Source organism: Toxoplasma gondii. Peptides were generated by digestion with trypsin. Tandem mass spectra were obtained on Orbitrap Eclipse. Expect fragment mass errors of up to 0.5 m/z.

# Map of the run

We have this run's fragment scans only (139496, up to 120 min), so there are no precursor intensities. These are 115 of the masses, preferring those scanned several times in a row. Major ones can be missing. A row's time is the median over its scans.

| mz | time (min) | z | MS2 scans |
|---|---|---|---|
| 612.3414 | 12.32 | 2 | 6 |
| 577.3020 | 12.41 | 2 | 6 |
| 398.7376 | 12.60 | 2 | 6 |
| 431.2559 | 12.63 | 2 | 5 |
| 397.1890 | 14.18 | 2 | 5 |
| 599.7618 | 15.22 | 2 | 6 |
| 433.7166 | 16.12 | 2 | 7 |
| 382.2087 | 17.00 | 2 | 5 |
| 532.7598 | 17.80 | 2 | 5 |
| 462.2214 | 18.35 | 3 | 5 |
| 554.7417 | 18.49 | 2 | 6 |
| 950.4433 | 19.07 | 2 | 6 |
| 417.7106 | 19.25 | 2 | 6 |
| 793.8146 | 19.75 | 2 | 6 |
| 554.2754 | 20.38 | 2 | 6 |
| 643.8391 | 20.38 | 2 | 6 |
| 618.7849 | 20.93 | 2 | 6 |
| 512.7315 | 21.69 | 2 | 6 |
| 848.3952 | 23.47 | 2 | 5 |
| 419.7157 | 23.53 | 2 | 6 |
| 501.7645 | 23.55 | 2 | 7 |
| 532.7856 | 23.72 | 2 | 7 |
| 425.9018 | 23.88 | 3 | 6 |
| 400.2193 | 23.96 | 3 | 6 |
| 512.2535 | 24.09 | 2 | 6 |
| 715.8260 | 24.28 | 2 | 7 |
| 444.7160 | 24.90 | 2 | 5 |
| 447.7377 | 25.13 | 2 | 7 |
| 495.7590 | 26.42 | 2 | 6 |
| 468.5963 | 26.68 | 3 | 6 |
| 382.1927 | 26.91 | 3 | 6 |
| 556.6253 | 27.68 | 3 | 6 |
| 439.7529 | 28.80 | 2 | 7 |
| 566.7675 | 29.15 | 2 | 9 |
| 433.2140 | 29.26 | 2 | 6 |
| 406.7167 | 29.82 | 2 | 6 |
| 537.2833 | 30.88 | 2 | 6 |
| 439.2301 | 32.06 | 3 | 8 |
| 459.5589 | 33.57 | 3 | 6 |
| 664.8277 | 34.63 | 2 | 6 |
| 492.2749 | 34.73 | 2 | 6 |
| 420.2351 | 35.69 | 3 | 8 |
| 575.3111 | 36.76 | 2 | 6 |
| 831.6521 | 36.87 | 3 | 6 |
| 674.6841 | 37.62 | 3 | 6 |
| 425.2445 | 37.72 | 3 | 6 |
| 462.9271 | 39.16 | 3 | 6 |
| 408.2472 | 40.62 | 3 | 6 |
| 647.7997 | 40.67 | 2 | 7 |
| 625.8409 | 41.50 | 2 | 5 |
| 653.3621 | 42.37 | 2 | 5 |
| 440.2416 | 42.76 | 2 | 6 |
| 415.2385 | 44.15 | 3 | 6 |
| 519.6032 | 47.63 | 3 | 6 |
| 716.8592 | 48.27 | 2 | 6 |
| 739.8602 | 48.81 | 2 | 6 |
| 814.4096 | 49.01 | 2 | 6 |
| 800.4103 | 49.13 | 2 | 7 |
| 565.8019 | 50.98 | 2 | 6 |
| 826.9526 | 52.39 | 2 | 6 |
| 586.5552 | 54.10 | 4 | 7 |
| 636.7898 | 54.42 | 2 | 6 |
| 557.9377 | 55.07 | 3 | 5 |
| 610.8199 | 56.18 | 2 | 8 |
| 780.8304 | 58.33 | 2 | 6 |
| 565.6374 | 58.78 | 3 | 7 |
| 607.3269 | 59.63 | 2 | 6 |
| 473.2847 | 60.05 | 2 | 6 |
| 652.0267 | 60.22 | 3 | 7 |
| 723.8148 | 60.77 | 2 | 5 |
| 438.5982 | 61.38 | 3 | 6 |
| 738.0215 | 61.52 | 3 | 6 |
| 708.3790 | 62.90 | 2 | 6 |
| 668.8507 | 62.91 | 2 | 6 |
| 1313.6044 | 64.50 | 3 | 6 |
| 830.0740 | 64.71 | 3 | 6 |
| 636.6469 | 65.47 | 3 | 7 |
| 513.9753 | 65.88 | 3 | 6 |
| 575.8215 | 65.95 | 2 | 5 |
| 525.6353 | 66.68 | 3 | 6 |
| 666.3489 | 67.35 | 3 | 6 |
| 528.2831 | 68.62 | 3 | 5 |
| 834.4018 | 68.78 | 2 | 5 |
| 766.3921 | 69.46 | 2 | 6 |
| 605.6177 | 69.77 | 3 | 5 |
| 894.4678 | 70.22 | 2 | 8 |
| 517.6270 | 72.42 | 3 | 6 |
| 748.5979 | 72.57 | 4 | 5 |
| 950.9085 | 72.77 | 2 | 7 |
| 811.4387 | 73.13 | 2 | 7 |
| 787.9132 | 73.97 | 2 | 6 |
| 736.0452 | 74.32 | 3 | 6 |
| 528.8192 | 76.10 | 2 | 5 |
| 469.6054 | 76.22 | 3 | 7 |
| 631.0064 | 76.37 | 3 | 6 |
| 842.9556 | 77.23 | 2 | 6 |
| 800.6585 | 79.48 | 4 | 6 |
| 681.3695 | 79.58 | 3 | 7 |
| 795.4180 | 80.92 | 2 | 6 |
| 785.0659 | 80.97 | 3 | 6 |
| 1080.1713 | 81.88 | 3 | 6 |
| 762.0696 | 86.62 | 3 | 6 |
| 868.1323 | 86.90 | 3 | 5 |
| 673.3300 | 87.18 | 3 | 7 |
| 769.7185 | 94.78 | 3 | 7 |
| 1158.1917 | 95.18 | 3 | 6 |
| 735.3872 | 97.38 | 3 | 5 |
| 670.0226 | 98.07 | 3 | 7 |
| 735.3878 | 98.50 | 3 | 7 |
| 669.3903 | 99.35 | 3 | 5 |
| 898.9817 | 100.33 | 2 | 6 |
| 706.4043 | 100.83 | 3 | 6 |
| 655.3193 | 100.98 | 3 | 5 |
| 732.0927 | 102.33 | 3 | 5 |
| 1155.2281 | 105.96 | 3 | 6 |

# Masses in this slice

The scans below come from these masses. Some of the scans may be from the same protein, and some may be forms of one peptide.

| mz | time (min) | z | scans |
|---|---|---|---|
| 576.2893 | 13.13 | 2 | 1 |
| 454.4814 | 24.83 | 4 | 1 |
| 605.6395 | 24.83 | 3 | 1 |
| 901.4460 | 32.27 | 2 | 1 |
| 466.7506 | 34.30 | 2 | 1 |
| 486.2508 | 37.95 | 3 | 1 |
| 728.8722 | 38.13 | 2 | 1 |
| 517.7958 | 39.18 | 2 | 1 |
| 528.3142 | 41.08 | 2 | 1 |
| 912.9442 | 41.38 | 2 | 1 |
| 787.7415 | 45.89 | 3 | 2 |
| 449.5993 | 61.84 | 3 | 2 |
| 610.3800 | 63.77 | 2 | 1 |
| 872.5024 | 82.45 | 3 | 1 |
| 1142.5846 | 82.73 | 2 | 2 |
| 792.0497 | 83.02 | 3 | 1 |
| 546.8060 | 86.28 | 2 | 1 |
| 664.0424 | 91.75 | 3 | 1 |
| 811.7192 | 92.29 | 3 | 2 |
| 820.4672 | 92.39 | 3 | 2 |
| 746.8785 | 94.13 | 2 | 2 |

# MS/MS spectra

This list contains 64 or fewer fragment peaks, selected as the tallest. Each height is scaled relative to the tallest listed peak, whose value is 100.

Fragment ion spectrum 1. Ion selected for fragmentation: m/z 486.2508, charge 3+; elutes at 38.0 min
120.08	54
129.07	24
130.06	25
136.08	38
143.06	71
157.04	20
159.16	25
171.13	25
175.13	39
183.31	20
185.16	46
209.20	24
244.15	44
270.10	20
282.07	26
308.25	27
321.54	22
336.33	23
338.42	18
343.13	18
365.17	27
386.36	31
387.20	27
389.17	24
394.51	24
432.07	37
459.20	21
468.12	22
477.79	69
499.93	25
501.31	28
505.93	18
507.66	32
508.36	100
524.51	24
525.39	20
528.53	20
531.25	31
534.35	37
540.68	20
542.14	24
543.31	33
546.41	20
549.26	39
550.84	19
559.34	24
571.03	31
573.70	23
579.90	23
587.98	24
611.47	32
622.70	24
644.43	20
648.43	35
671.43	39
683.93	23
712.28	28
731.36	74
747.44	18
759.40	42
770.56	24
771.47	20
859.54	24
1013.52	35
Fragment ions:
136.08	immonium Y
143.06	a2
157.04	y1-H2O
171.13	b2
175.13	y1
336.33	y5++
507.66	y8++
508.36	y4
671.43	y5
770.56	y6
1013.52	y8
Ranking:
1. AVLC(cam)NEVYPHVR, 0.99

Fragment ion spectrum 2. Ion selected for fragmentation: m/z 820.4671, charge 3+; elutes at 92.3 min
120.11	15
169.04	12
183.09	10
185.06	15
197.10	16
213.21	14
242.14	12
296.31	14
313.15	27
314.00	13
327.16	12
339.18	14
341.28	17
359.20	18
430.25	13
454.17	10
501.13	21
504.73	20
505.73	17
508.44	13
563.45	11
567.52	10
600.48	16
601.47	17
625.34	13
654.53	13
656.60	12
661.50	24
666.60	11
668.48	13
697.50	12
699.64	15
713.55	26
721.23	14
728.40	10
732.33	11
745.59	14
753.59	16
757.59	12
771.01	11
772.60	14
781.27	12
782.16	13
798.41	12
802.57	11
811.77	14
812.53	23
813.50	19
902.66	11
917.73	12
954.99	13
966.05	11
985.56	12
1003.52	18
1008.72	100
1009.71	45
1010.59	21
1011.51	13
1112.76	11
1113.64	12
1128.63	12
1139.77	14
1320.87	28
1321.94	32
Fragment ions:
213.21	b2
341.28	b4
359.20	y3
430.25	y4
567.52	b6
600.48	y6
666.60	b7
713.55	y7
753.59	b8
812.53	y8 or a9
1008.72	y10
1009.71	y10 isotope
1139.77	b12
1320.87	y14
Ranking:
1. VLGAPEVSSVSLPSGAPVVLVAASPR, 0.99

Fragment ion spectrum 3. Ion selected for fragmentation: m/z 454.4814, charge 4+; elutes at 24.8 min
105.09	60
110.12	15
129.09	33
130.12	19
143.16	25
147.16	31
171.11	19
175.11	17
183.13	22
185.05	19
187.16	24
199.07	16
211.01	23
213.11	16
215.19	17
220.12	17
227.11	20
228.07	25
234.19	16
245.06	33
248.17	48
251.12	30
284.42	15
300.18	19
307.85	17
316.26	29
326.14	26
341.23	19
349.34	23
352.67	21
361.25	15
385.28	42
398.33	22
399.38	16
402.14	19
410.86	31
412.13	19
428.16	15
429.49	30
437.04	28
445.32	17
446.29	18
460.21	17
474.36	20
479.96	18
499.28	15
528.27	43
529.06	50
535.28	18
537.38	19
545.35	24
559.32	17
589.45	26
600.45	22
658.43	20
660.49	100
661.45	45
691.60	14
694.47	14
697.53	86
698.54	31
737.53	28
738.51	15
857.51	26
Fragment ions:
110.12	immonium H
175.11	y1
251.12	b2
349.34	y6++
385.28	y3
398.33	b3
429.49	y7++ or b7++
479.96	y8++ or b8++
528.27	y9++
545.35	b4
600.45	y5
697.53	y6
698.54	y6 isotope
857.51	y7 or b7
Ranking:
1. LHFM(ox)SQPTC(cam)PSKPLR, 0.99

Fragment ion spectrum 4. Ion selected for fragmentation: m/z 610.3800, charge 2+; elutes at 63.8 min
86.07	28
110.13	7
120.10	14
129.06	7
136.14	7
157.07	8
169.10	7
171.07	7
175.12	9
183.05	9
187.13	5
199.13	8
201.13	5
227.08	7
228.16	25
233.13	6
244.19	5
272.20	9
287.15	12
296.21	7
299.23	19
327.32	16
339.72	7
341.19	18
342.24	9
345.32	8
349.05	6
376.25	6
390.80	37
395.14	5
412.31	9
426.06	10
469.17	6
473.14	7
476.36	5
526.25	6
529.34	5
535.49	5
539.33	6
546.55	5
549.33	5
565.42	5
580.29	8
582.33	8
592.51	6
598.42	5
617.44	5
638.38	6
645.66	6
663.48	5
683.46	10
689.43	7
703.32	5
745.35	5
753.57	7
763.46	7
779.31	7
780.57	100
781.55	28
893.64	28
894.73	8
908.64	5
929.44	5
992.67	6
Fragment ions:
86.07	immonium L/I
129.06	a2
175.12	y1
228.16	b3
299.23	a4
327.32	b4 or y3-H2O
345.32	y3
390.80	y7++
412.31	a5
683.46	y6
763.46	y7-NH3
780.57	y7
781.55	y7 isotope
893.64	y8
894.73	y8 isotope
992.67	y9
Ranking:
1. VGAVLPPLQVAR, 0.99

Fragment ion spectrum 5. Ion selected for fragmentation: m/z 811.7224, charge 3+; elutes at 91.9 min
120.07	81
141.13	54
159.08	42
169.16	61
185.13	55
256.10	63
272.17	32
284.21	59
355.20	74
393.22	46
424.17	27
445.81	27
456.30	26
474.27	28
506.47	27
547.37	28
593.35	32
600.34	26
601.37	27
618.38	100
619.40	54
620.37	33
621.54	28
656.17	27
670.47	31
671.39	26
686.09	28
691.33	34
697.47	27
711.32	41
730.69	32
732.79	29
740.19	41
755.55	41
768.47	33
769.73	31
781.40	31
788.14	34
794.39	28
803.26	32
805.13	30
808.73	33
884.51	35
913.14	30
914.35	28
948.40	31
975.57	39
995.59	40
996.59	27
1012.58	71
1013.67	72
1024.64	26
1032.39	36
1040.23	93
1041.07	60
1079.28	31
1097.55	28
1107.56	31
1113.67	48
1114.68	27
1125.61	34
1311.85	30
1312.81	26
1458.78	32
Fragment ions:
120.07	immonium F
141.13	a2
159.08	immonium W
169.16	b2
355.20	b4
600.34	y6-H2O
601.37	y6-NH3
618.38	y6
711.32	b13++
755.55	y7
788.14	y21+++
794.39	y13-H2O++
884.51	y8
975.57	b10
1012.58	y9
1040.23	y18++
1097.55	y19++
1125.61	y10
1311.85	y11
1312.81	y11 isotope
1458.78	y12
Ranking:
1. APADPSAFAFFWLQEHPSTGEK, 0.99

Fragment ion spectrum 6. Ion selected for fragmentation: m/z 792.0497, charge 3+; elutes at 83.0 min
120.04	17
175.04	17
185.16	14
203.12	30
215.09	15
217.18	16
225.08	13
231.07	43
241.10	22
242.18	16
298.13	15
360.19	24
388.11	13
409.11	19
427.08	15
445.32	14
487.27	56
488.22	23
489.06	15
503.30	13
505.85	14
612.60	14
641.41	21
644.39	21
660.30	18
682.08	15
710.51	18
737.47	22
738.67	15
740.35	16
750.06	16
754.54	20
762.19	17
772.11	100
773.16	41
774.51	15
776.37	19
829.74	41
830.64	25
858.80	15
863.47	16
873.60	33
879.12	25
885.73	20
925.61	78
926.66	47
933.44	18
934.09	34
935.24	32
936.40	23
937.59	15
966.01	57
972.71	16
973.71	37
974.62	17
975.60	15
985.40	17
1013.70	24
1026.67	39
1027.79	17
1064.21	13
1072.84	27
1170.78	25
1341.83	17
Fragment ions:
120.04	immonium F
203.12	a2
231.07	b2
360.19	b3
660.30	y6
772.11	y14++
829.74	y15++
879.12	y16++
1013.70	y9
1072.84	y19++
Ranking:
1. TEEEEVDPFEGVSEHSLSLLK, 0.90

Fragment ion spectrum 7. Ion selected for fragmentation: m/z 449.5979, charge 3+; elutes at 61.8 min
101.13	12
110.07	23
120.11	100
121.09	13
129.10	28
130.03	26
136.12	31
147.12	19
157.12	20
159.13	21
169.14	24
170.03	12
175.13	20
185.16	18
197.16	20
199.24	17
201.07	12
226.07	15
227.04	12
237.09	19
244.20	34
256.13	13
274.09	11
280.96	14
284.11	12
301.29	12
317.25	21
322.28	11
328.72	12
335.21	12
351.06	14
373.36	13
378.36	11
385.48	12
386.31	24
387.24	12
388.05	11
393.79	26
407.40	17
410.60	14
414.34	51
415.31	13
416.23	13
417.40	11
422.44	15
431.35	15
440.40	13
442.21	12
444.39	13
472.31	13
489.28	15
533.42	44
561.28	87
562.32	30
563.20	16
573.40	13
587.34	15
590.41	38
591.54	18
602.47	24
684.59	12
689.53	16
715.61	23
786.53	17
Fragment ions:
120.11	immonium F
129.10	a1 or y1-H2O
147.12	y1
197.16	b2-NH3
301.29	b3
317.25	y3
386.31	a4
393.79	y8++
414.34	b4
415.31	b4 isotope
416.23	y4
561.28	b5
562.32	b5 isotope
590.41	y6
591.54	y6 isotope
689.53	y7
786.53	y8
Ranking:
1. RGSLFPVSSVLGK, 0.95

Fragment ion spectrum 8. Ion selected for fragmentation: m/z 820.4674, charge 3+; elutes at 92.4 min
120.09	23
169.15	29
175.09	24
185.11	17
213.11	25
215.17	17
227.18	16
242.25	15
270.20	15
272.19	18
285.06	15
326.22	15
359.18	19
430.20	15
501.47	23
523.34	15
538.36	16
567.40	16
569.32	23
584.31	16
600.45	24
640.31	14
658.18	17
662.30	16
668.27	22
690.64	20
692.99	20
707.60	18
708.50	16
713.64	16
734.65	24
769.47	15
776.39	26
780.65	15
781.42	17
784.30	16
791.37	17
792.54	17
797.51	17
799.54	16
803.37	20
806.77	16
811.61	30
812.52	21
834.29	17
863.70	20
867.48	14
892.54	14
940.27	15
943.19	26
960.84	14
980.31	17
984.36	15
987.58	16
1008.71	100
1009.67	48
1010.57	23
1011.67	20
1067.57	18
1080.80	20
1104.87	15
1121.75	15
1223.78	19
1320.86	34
Same precursor as scan 2 and at about the same time. Recurring here: that scan's b2, b6, y3, y4, y6, y7, y10 and y14.
Fragment ions:
175.09	y1
213.11	b2
242.25	a3
270.20	b3
272.19	y2
359.18	y3
430.20	y4
501.47	y5
567.40	b6
600.45	y6
713.64	y7
980.31	b21++
1008.71	y10
1009.67	y10 isotope
1121.75	b12-H2O
1223.78	y13
1320.86	y14
Ranking:
1. VLGAPEVSSVSLPSGAPVVLVAASPR, 0.99

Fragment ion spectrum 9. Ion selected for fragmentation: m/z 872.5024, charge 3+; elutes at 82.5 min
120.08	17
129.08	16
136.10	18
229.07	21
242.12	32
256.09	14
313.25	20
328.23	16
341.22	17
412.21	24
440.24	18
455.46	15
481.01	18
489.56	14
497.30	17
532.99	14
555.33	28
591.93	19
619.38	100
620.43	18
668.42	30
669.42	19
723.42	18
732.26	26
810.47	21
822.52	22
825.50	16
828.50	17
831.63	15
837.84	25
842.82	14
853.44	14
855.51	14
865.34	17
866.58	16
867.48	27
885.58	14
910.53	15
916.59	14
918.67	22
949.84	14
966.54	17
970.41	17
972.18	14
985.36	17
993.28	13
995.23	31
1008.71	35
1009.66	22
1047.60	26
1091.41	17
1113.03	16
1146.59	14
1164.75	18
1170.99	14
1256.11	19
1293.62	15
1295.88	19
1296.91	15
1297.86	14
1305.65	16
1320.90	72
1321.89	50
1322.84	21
Compared with scan 8, this peptide measures about 156.11 Da heavier. The peaks in common include that scan's y10 and y14. Shifted by that mass: that scan's b6 to 723.42 (b7 here).
Fragment ions:
129.08	a1 or b2++
256.09	b2
341.22	y3-H2O or a3
412.21	b8++ or y4-H2O
455.46	b9++
497.30	b5
591.93	b12++
723.42	b7
810.47	y17++
822.52	b8
853.44	b18++
1008.71	y10
1009.66	y10 isotope
1164.75	b12-H2O
1295.88	b13
1296.91	b13 isotope
1320.90	y14
1321.89	y14 isotope
Ranking:
1. RVLGAPEVSSVSLPSGAPVVLVAASPR, 0.90

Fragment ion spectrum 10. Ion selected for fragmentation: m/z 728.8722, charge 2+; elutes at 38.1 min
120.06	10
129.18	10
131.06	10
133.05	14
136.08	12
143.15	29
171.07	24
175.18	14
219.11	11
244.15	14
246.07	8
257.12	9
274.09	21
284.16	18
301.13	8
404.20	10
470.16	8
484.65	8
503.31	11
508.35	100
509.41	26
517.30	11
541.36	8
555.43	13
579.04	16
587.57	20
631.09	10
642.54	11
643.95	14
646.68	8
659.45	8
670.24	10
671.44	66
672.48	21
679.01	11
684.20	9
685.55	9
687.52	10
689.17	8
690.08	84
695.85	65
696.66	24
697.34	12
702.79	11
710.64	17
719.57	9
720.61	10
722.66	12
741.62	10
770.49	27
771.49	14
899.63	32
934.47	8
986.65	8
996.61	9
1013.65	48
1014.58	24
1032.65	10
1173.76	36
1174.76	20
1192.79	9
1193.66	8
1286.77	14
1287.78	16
Same neutral mass as scan 1, at another charge and at about the same time. Recurring here: scan 1's b2, y1, y4, y5, y6 and y8.
Fragment ions:
136.08	immonium Y
143.15	a2
171.07	b2
175.18	y1
274.09	y2
284.16	b3
508.35	y4
509.41	y4 isotope
541.36	b5-NH3
587.57	y9++
643.95	y10++
671.44	y5
672.48	y5 isotope
687.52	b6
770.49	y6
771.49	y6 isotope
899.63	y7
996.61	y8-NH3
1013.65	y8
1014.58	y8 isotope
1173.76	y9
1174.76	y9 isotope
1286.77	y10
Ranking:
1. AVLC(cam)NEVYPHVR, 0.99

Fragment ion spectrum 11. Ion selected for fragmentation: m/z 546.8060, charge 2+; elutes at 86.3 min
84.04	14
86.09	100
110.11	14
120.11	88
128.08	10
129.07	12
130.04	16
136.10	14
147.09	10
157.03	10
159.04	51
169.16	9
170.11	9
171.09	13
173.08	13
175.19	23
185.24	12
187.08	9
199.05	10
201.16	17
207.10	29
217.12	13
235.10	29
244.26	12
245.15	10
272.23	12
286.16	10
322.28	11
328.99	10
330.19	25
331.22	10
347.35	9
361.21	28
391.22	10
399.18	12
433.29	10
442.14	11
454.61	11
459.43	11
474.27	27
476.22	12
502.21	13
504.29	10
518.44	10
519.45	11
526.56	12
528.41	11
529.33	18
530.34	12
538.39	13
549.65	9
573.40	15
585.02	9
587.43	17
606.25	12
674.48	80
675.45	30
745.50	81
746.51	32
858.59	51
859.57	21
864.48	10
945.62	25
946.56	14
Fragment ions:
86.09	immonium L/I
175.19	y1
207.10	a2
217.12	b2-H2O
235.10	b2
330.19	b3-H2O
361.21	y3
391.22	a4
474.27	y4
587.43	y5
674.48	y6
675.45	y6 isotope
745.50	y7
746.51	y7 isotope
858.59	y8
859.57	y8 isotope
945.62	y9
946.56	y9 isotope
Ranking:
1. FSLASLLGER, 0.99

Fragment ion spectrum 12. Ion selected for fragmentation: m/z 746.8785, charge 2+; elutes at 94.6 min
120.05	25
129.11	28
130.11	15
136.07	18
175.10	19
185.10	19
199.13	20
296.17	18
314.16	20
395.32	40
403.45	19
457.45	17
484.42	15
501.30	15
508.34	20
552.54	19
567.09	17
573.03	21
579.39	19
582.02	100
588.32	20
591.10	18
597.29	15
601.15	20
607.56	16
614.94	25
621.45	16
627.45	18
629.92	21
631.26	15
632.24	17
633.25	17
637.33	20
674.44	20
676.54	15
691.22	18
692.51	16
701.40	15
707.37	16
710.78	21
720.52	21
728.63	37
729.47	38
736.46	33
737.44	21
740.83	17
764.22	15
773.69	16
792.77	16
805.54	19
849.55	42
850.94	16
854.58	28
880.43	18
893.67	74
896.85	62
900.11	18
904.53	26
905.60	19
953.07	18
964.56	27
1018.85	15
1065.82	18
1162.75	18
Fragment ions:
120.05	immonium F
175.10	y1
296.17	b3-H2O
314.16	b3
484.42	b5
579.39	b6-H2O
597.29	b6
736.46	y6
896.85	y7
904.53	b8
905.60	b8 isotope
Ranking:
1. EALIGIC(cam)FDDALR, 0.25

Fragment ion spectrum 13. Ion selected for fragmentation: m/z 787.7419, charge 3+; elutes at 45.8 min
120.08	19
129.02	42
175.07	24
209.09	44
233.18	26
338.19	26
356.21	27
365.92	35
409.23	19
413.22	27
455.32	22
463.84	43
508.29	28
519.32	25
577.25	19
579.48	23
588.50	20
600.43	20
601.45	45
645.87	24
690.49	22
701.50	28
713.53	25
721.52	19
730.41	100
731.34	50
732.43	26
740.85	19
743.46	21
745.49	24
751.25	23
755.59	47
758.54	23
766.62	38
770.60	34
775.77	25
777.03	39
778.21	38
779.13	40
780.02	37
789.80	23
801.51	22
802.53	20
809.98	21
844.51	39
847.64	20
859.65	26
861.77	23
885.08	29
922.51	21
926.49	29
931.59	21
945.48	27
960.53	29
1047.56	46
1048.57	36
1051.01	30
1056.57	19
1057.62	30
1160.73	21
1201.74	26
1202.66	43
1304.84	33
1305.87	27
Fragment ions:
209.09	b2
338.19	b3
409.23	b4
508.29	b5
577.25	b6-H2O
600.43	y12-H2O++
601.45	b12++
701.50	y6
801.51	y16-H2O++
859.65	y8
926.49	b9-H2O
960.53	y9
1047.56	y10
1048.57	y10 isotope
1057.62	b10
1160.73	y11
1304.84	y13
1305.87	y13 isotope
Ranking:
1. AHEAVSM(ox)TTLSGLSTSANQALKK, 0.99

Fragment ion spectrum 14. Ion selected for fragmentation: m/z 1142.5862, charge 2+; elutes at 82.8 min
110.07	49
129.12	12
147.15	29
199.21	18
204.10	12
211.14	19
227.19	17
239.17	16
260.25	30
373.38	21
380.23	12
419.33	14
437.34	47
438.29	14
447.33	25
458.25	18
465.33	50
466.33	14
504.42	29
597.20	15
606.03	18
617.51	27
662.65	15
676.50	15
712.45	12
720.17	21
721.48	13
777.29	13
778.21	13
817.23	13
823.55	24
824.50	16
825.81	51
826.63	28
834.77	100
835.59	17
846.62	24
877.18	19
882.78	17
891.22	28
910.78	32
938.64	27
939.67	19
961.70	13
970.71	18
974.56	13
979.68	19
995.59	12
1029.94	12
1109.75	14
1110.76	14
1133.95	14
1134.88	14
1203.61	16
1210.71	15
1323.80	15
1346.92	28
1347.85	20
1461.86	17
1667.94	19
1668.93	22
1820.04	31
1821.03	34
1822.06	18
Fragment ions: nothing assigned
Ranking: no reliable match

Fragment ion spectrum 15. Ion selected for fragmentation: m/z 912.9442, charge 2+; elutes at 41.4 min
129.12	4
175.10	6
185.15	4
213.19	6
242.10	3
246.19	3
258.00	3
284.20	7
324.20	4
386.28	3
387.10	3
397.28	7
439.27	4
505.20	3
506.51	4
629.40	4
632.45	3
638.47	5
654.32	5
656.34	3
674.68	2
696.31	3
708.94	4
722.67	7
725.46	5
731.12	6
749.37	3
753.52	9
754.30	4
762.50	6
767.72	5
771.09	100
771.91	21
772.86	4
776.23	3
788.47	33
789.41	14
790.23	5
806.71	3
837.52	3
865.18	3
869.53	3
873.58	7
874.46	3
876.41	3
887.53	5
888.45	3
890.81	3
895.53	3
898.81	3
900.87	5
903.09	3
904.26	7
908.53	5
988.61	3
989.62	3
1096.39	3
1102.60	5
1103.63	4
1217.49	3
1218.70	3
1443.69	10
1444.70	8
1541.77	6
Fragment ions:
175.10	y1
185.15	a2
213.19	b2
284.20	b3
505.20	y4
771.09	y14++
788.47	y7
789.41	y7 isotope
869.53	y8-H2O
887.53	y8
888.45	y8 isotope
988.61	y9
1102.60	y10
1103.63	y10 isotope
1443.69	y13
1444.70	y13 isotope
Ranking:
1. VLAPPEDNTVPGENSER selected as M+1, 0.98

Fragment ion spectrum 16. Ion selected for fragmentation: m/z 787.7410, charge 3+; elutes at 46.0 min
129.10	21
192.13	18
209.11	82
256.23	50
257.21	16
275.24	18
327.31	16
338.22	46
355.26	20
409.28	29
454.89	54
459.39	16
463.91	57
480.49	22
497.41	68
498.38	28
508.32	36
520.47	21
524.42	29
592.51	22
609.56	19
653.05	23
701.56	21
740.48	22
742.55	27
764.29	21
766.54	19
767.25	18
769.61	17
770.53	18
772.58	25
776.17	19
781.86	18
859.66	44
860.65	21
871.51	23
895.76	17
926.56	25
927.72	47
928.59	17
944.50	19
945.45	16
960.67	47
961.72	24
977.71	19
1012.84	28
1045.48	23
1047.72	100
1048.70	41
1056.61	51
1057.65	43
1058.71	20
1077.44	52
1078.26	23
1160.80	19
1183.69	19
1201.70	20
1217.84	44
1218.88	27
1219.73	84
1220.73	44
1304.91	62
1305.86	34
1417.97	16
The same precursor as scan 13 and at about the same time. The peaks in common include that scan's b4, b5, y6, y8, y9, y10, y11 and y13.
Fragment ions:
209.11	b2
275.24	y2
338.22	b3
409.28	b4
459.39	y4
508.32	b5
524.42	y10++
592.51	b12-H2O++
609.56	y12++
653.05	y13++
701.56	y6
742.55	b7
764.29	y22+++
772.58	y7
781.86	parent-H2O+++
859.66	y8
860.65	y8 isotope
926.56	b9-H2O
927.72	y18++
944.50	b9
960.67	y9
961.72	y9 isotope
1012.84	y20++
1047.72	y10
1048.70	y10 isotope
1077.44	y21++
1160.80	y11
1183.69	b12-H2O
1201.70	b12
1217.84	y12
1218.88	y12 isotope
1304.91	y13
1305.86	y13 isotope
1417.97	y14
Ranking:
1. AHEAVSM(ox)TTLSGLSTSANQALKK, 0.99

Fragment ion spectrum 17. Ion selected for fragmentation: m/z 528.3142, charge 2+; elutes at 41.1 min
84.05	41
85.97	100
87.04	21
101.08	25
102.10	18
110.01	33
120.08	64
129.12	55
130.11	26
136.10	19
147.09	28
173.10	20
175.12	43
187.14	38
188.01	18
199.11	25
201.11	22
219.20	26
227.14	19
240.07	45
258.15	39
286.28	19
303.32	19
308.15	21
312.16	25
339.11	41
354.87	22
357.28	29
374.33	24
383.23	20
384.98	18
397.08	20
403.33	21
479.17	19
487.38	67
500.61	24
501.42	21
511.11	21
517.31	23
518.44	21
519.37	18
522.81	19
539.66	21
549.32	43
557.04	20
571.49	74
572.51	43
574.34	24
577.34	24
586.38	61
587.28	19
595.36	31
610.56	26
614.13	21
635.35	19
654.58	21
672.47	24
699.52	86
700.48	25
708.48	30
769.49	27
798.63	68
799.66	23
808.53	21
Fragment ions:
85.97	immonium L/I
175.12	y1
240.07	b2-H2O
258.15	b2
303.32	y2
357.28	b3
374.33	y3
487.38	y4
586.38	y5
587.28	y5 isotope
699.52	y6
700.48	y6 isotope
798.63	y7
799.66	y7 isotope
Ranking:
1. EQVLVLAQR, 0.99

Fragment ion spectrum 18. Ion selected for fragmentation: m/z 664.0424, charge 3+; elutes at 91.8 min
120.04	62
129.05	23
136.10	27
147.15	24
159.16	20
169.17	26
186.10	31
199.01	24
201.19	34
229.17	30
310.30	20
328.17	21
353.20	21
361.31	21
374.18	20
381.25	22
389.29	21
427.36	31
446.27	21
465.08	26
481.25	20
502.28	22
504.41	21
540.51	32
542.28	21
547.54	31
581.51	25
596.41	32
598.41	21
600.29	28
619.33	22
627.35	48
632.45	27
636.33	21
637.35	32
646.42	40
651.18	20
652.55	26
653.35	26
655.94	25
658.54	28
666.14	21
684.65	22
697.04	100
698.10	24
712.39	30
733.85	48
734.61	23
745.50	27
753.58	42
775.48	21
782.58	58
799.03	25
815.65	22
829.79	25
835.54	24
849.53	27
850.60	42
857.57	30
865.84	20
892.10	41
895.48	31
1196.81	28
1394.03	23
Fragment ions:
159.16	y3++
169.17	b2-NH3
186.10	b2
229.17	a3 or y2-NH3
465.08	y14+++
540.51	y16+++
596.41	y6
598.41	b6
697.04	y14++
733.85	b15++
753.58	y15++
782.58	y8
895.48	y9
1196.81	y12
Ranking:
1. ANADILPVSTLLSVAHAAAR, 0.90

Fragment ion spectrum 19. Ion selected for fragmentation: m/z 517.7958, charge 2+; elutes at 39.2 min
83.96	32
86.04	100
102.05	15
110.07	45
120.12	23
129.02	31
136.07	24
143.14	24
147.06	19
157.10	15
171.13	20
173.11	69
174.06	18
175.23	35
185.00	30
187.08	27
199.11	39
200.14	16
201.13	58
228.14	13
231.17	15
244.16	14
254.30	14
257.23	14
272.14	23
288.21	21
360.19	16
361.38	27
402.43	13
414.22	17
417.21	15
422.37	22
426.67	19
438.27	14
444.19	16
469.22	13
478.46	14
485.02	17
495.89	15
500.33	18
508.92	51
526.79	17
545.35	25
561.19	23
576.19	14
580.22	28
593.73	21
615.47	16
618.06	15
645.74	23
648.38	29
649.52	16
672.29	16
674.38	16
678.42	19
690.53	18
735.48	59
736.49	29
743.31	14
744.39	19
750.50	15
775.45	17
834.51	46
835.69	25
Fragment ions:
86.04	immonium L/I
157.10	y1-H2O
173.11	a2
175.23	y1
201.13	b2
244.16	y2-H2O
272.14	a3
361.38	y3
508.92	parent-H2O++
561.19	b6 or y5
648.38	y6
649.52	y6 isotope
674.38	b7
735.48	y7
736.49	y7 isotope
834.51	y8
835.69	y8 isotope
Ranking:
1. SLVSSSLVSR, 0.99

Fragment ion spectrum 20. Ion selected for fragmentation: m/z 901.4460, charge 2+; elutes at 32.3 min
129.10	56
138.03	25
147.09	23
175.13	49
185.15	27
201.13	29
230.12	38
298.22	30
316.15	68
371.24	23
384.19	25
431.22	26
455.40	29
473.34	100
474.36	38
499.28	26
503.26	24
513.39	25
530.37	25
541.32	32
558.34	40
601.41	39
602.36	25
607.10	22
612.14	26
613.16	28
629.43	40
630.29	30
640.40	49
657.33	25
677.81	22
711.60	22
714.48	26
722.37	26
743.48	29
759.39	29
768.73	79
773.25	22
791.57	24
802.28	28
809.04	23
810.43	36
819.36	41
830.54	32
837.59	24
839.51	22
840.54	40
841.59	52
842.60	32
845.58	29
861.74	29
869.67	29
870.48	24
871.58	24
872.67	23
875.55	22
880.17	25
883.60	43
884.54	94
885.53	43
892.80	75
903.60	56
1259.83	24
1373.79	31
Fragment ions:
129.10	y1-H2O
147.09	y1
201.13	b2
298.22	b3-H2O
316.15	b3
455.40	y4-H2O
473.34	y4
474.36	y4 isotope
601.41	y5 or b6
640.40	b7-H2O
714.48	y6
830.54	b9
892.80	parent-H2O++
1373.79	y13
Ranking:
1. LSDLDGGGDEELKPTQK, 0.99

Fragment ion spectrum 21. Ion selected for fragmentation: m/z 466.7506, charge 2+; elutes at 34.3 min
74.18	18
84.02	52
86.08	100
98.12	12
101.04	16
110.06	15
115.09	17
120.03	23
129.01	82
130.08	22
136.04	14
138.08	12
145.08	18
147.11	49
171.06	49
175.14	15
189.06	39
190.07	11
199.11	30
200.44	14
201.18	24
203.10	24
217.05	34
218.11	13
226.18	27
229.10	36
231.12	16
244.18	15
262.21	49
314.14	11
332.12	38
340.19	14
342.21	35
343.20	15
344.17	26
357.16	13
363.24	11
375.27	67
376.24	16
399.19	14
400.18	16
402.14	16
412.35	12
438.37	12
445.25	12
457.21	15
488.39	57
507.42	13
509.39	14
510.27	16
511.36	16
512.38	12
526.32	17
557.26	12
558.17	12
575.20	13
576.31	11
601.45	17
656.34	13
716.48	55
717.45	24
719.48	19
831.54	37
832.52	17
Fragment ions:
74.18	a1
86.08	immonium L/I
147.11	y1
189.06	a2
199.11	b2-H2O
217.05	b2
244.18	y2-H2O
262.21	y2
314.14	b3-H2O
332.12	b3
375.27	y3
376.24	y3 isotope
445.25	b4
488.39	y4
601.45	y5
716.48	y6
717.45	y6 isotope
831.54	y7
832.52	y7 isotope
Ranking:
1. TDDIILDK, 0.99

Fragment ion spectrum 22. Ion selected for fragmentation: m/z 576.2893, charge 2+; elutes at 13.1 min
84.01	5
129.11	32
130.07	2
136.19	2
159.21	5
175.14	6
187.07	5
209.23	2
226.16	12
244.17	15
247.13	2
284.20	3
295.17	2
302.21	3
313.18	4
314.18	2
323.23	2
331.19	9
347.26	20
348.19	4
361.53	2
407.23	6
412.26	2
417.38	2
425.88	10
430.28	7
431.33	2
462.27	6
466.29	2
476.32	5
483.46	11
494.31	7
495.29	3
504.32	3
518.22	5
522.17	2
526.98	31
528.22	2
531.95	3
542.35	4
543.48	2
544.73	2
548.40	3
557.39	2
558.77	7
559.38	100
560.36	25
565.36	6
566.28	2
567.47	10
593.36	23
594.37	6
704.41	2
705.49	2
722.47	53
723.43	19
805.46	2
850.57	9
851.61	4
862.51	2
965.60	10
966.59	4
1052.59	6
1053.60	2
Fragment ions:
136.19	immonium Y
159.21	a2
175.14	y1
187.07	b2
284.20	b3-H2O
302.21	b3
347.26	y3
412.26	b4-H2O
425.88	y7++
430.28	b4
431.33	b4 isotope
462.27	y4
483.46	y8++
526.98	y9++
542.35	y5-NH3
543.48	y5-NH3 isotope
559.38	y5
560.36	y5 isotope
565.36	a5
567.47	parent-H2O++
593.36	b5
594.37	b5 isotope
722.47	y6
723.43	y6 isotope
805.46	b7
850.57	y7
851.61	y7 isotope
965.60	y8
966.59	y8 isotope
1052.59	y9
1053.60	y9 isotope
Ranking:
1. VSDKYPDTAR, 0.99

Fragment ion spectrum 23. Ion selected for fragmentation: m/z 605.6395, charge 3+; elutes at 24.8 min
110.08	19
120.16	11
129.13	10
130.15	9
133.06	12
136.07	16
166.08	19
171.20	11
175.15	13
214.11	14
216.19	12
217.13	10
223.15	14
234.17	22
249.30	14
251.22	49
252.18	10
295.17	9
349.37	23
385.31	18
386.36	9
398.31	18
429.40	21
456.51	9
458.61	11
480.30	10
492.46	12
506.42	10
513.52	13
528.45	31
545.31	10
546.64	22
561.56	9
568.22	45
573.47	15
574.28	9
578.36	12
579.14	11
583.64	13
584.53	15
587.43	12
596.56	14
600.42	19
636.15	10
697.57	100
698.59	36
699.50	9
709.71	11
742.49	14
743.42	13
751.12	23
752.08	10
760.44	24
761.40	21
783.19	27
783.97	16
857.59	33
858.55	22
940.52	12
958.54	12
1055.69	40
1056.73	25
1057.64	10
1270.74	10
Same neutral mass as scan 3, in a different charge state and at about the same time. Shared peaks include that scan's b3, b4, y1, y3, y5, y6, y6++ and y9++.
Fragment ions:
110.08	immonium H
120.16	immonium F
175.15	y1
223.15	a2
251.22	b2
349.37	y6++
385.31	y3
398.31	b3
429.40	b7++ or y7++
513.52	y4
528.45	y9++
545.31	b4
568.22	y14+++
600.42	y5
636.15	y11++
697.57	y6
698.59	y6 isotope
709.71	y12++
742.49	b6-H2O
760.44	b6
783.19	y13++
857.59	y7
858.55	y7 isotope
958.54	b8 or y8
1055.69	y9
1056.73	y9 isotope
1270.74	y11
Ranking:
1. LHFM(ox)SQPTC(cam)PSKPLR, 0.99

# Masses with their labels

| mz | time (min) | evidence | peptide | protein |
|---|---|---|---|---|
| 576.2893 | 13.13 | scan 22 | VSDKYPDTAR | S1/P1nuclease (A0A125YMH3) |
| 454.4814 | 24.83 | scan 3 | LHFM(ox)SQPTC(cam)PSKPLR | S1/P1nuclease (A0A125YMH3) |
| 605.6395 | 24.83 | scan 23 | LHFM(ox)SQPTC(cam)PSKPLR | S1/P1nuclease (A0A125YMH3) |
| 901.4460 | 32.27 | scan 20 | LSDLDGGGDEELKPTQK | Uncharacterized protein (S8EW80) |
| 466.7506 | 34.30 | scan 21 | TDDIILDK | S1/P1nuclease (A0A125YMH3) |
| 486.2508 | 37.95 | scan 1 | AVLC(cam)NEVYPHVR | S1/P1nuclease (A0A125YMH3) |
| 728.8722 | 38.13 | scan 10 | AVLC(cam)NEVYPHVR | S1/P1nuclease (A0A125YMH3) |
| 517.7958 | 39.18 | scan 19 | SLVSSSLVSR | Uncharacterized protein (S8EW80) |
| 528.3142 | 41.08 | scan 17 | EQVLVLAQR | Uncharacterized protein (S8EW80) |
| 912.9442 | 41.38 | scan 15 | VLAPPEDNTVPGENSER selected as M+1 | Uncharacterized protein (S8EW80) |
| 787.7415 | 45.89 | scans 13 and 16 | AHEAVSM(ox)TTLSGLSTSANQALKK | S1/P1nuclease (A0A125YMH3) |
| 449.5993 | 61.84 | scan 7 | RGSLFPVSSVLGK | Uncharacterized protein (S8EW80) |
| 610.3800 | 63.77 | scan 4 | VGAVLPPLQVAR | Utp14 (S8GN30) |
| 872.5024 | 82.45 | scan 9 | RVLGAPEVSSVSLPSGAPVVLVAASPR | Uncharacterized protein (S8EW80) |
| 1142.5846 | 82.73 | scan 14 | no label | - |
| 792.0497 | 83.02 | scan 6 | TEEEEVDPFEGVSEHSLSLLK | Utp14 (S8GN30) |
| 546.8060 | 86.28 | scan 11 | FSLASLLGER | Uncharacterized protein (S8EW80) |
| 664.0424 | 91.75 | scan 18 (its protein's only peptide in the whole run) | ANADILPVSTLLSVAHAAAR | RAP domain-containing protein (S8EY82) (rests on one peptide) |
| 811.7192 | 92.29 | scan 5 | APADPSAFAFFWLQEHPSTGEK | Uncharacterized protein (S8EW80) |
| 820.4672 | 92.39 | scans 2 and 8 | VLGAPEVSSVSLPSGAPVVLVAASPR | Uncharacterized protein (S8EW80) |
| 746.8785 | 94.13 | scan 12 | EALIGIC(cam)FDDALR (only a guess) | F-box domain-containing protein (S8G480), if the peptide is right |

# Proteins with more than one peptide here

- Scans 1, 3, 10, 13, 16, 21, 22 and 23: 5 peptides of S1/P1nuclease (TGME49_240280, A0A125YMH3). These scans cover residues 32-54, 71-103 and 259-270 of its 439 residues.
- Scans 2, 5, 7, 8, 9, 11, 15, 17, 19 and 20: 9 peptides of Uncharacterized protein (TGME49_265770, S8EW80). These scans cover residues 255-294, 667-676, 829-850, 857-873, 1633-1641, 1732-1741 and 1838-1854 of its 2107 residues.
- Scans 4 and 6: 2 peptides of Utp14 (TGME49_205500, S8GN30). These scans cover residues 213-233 and 997-1008 of its 1037 residues.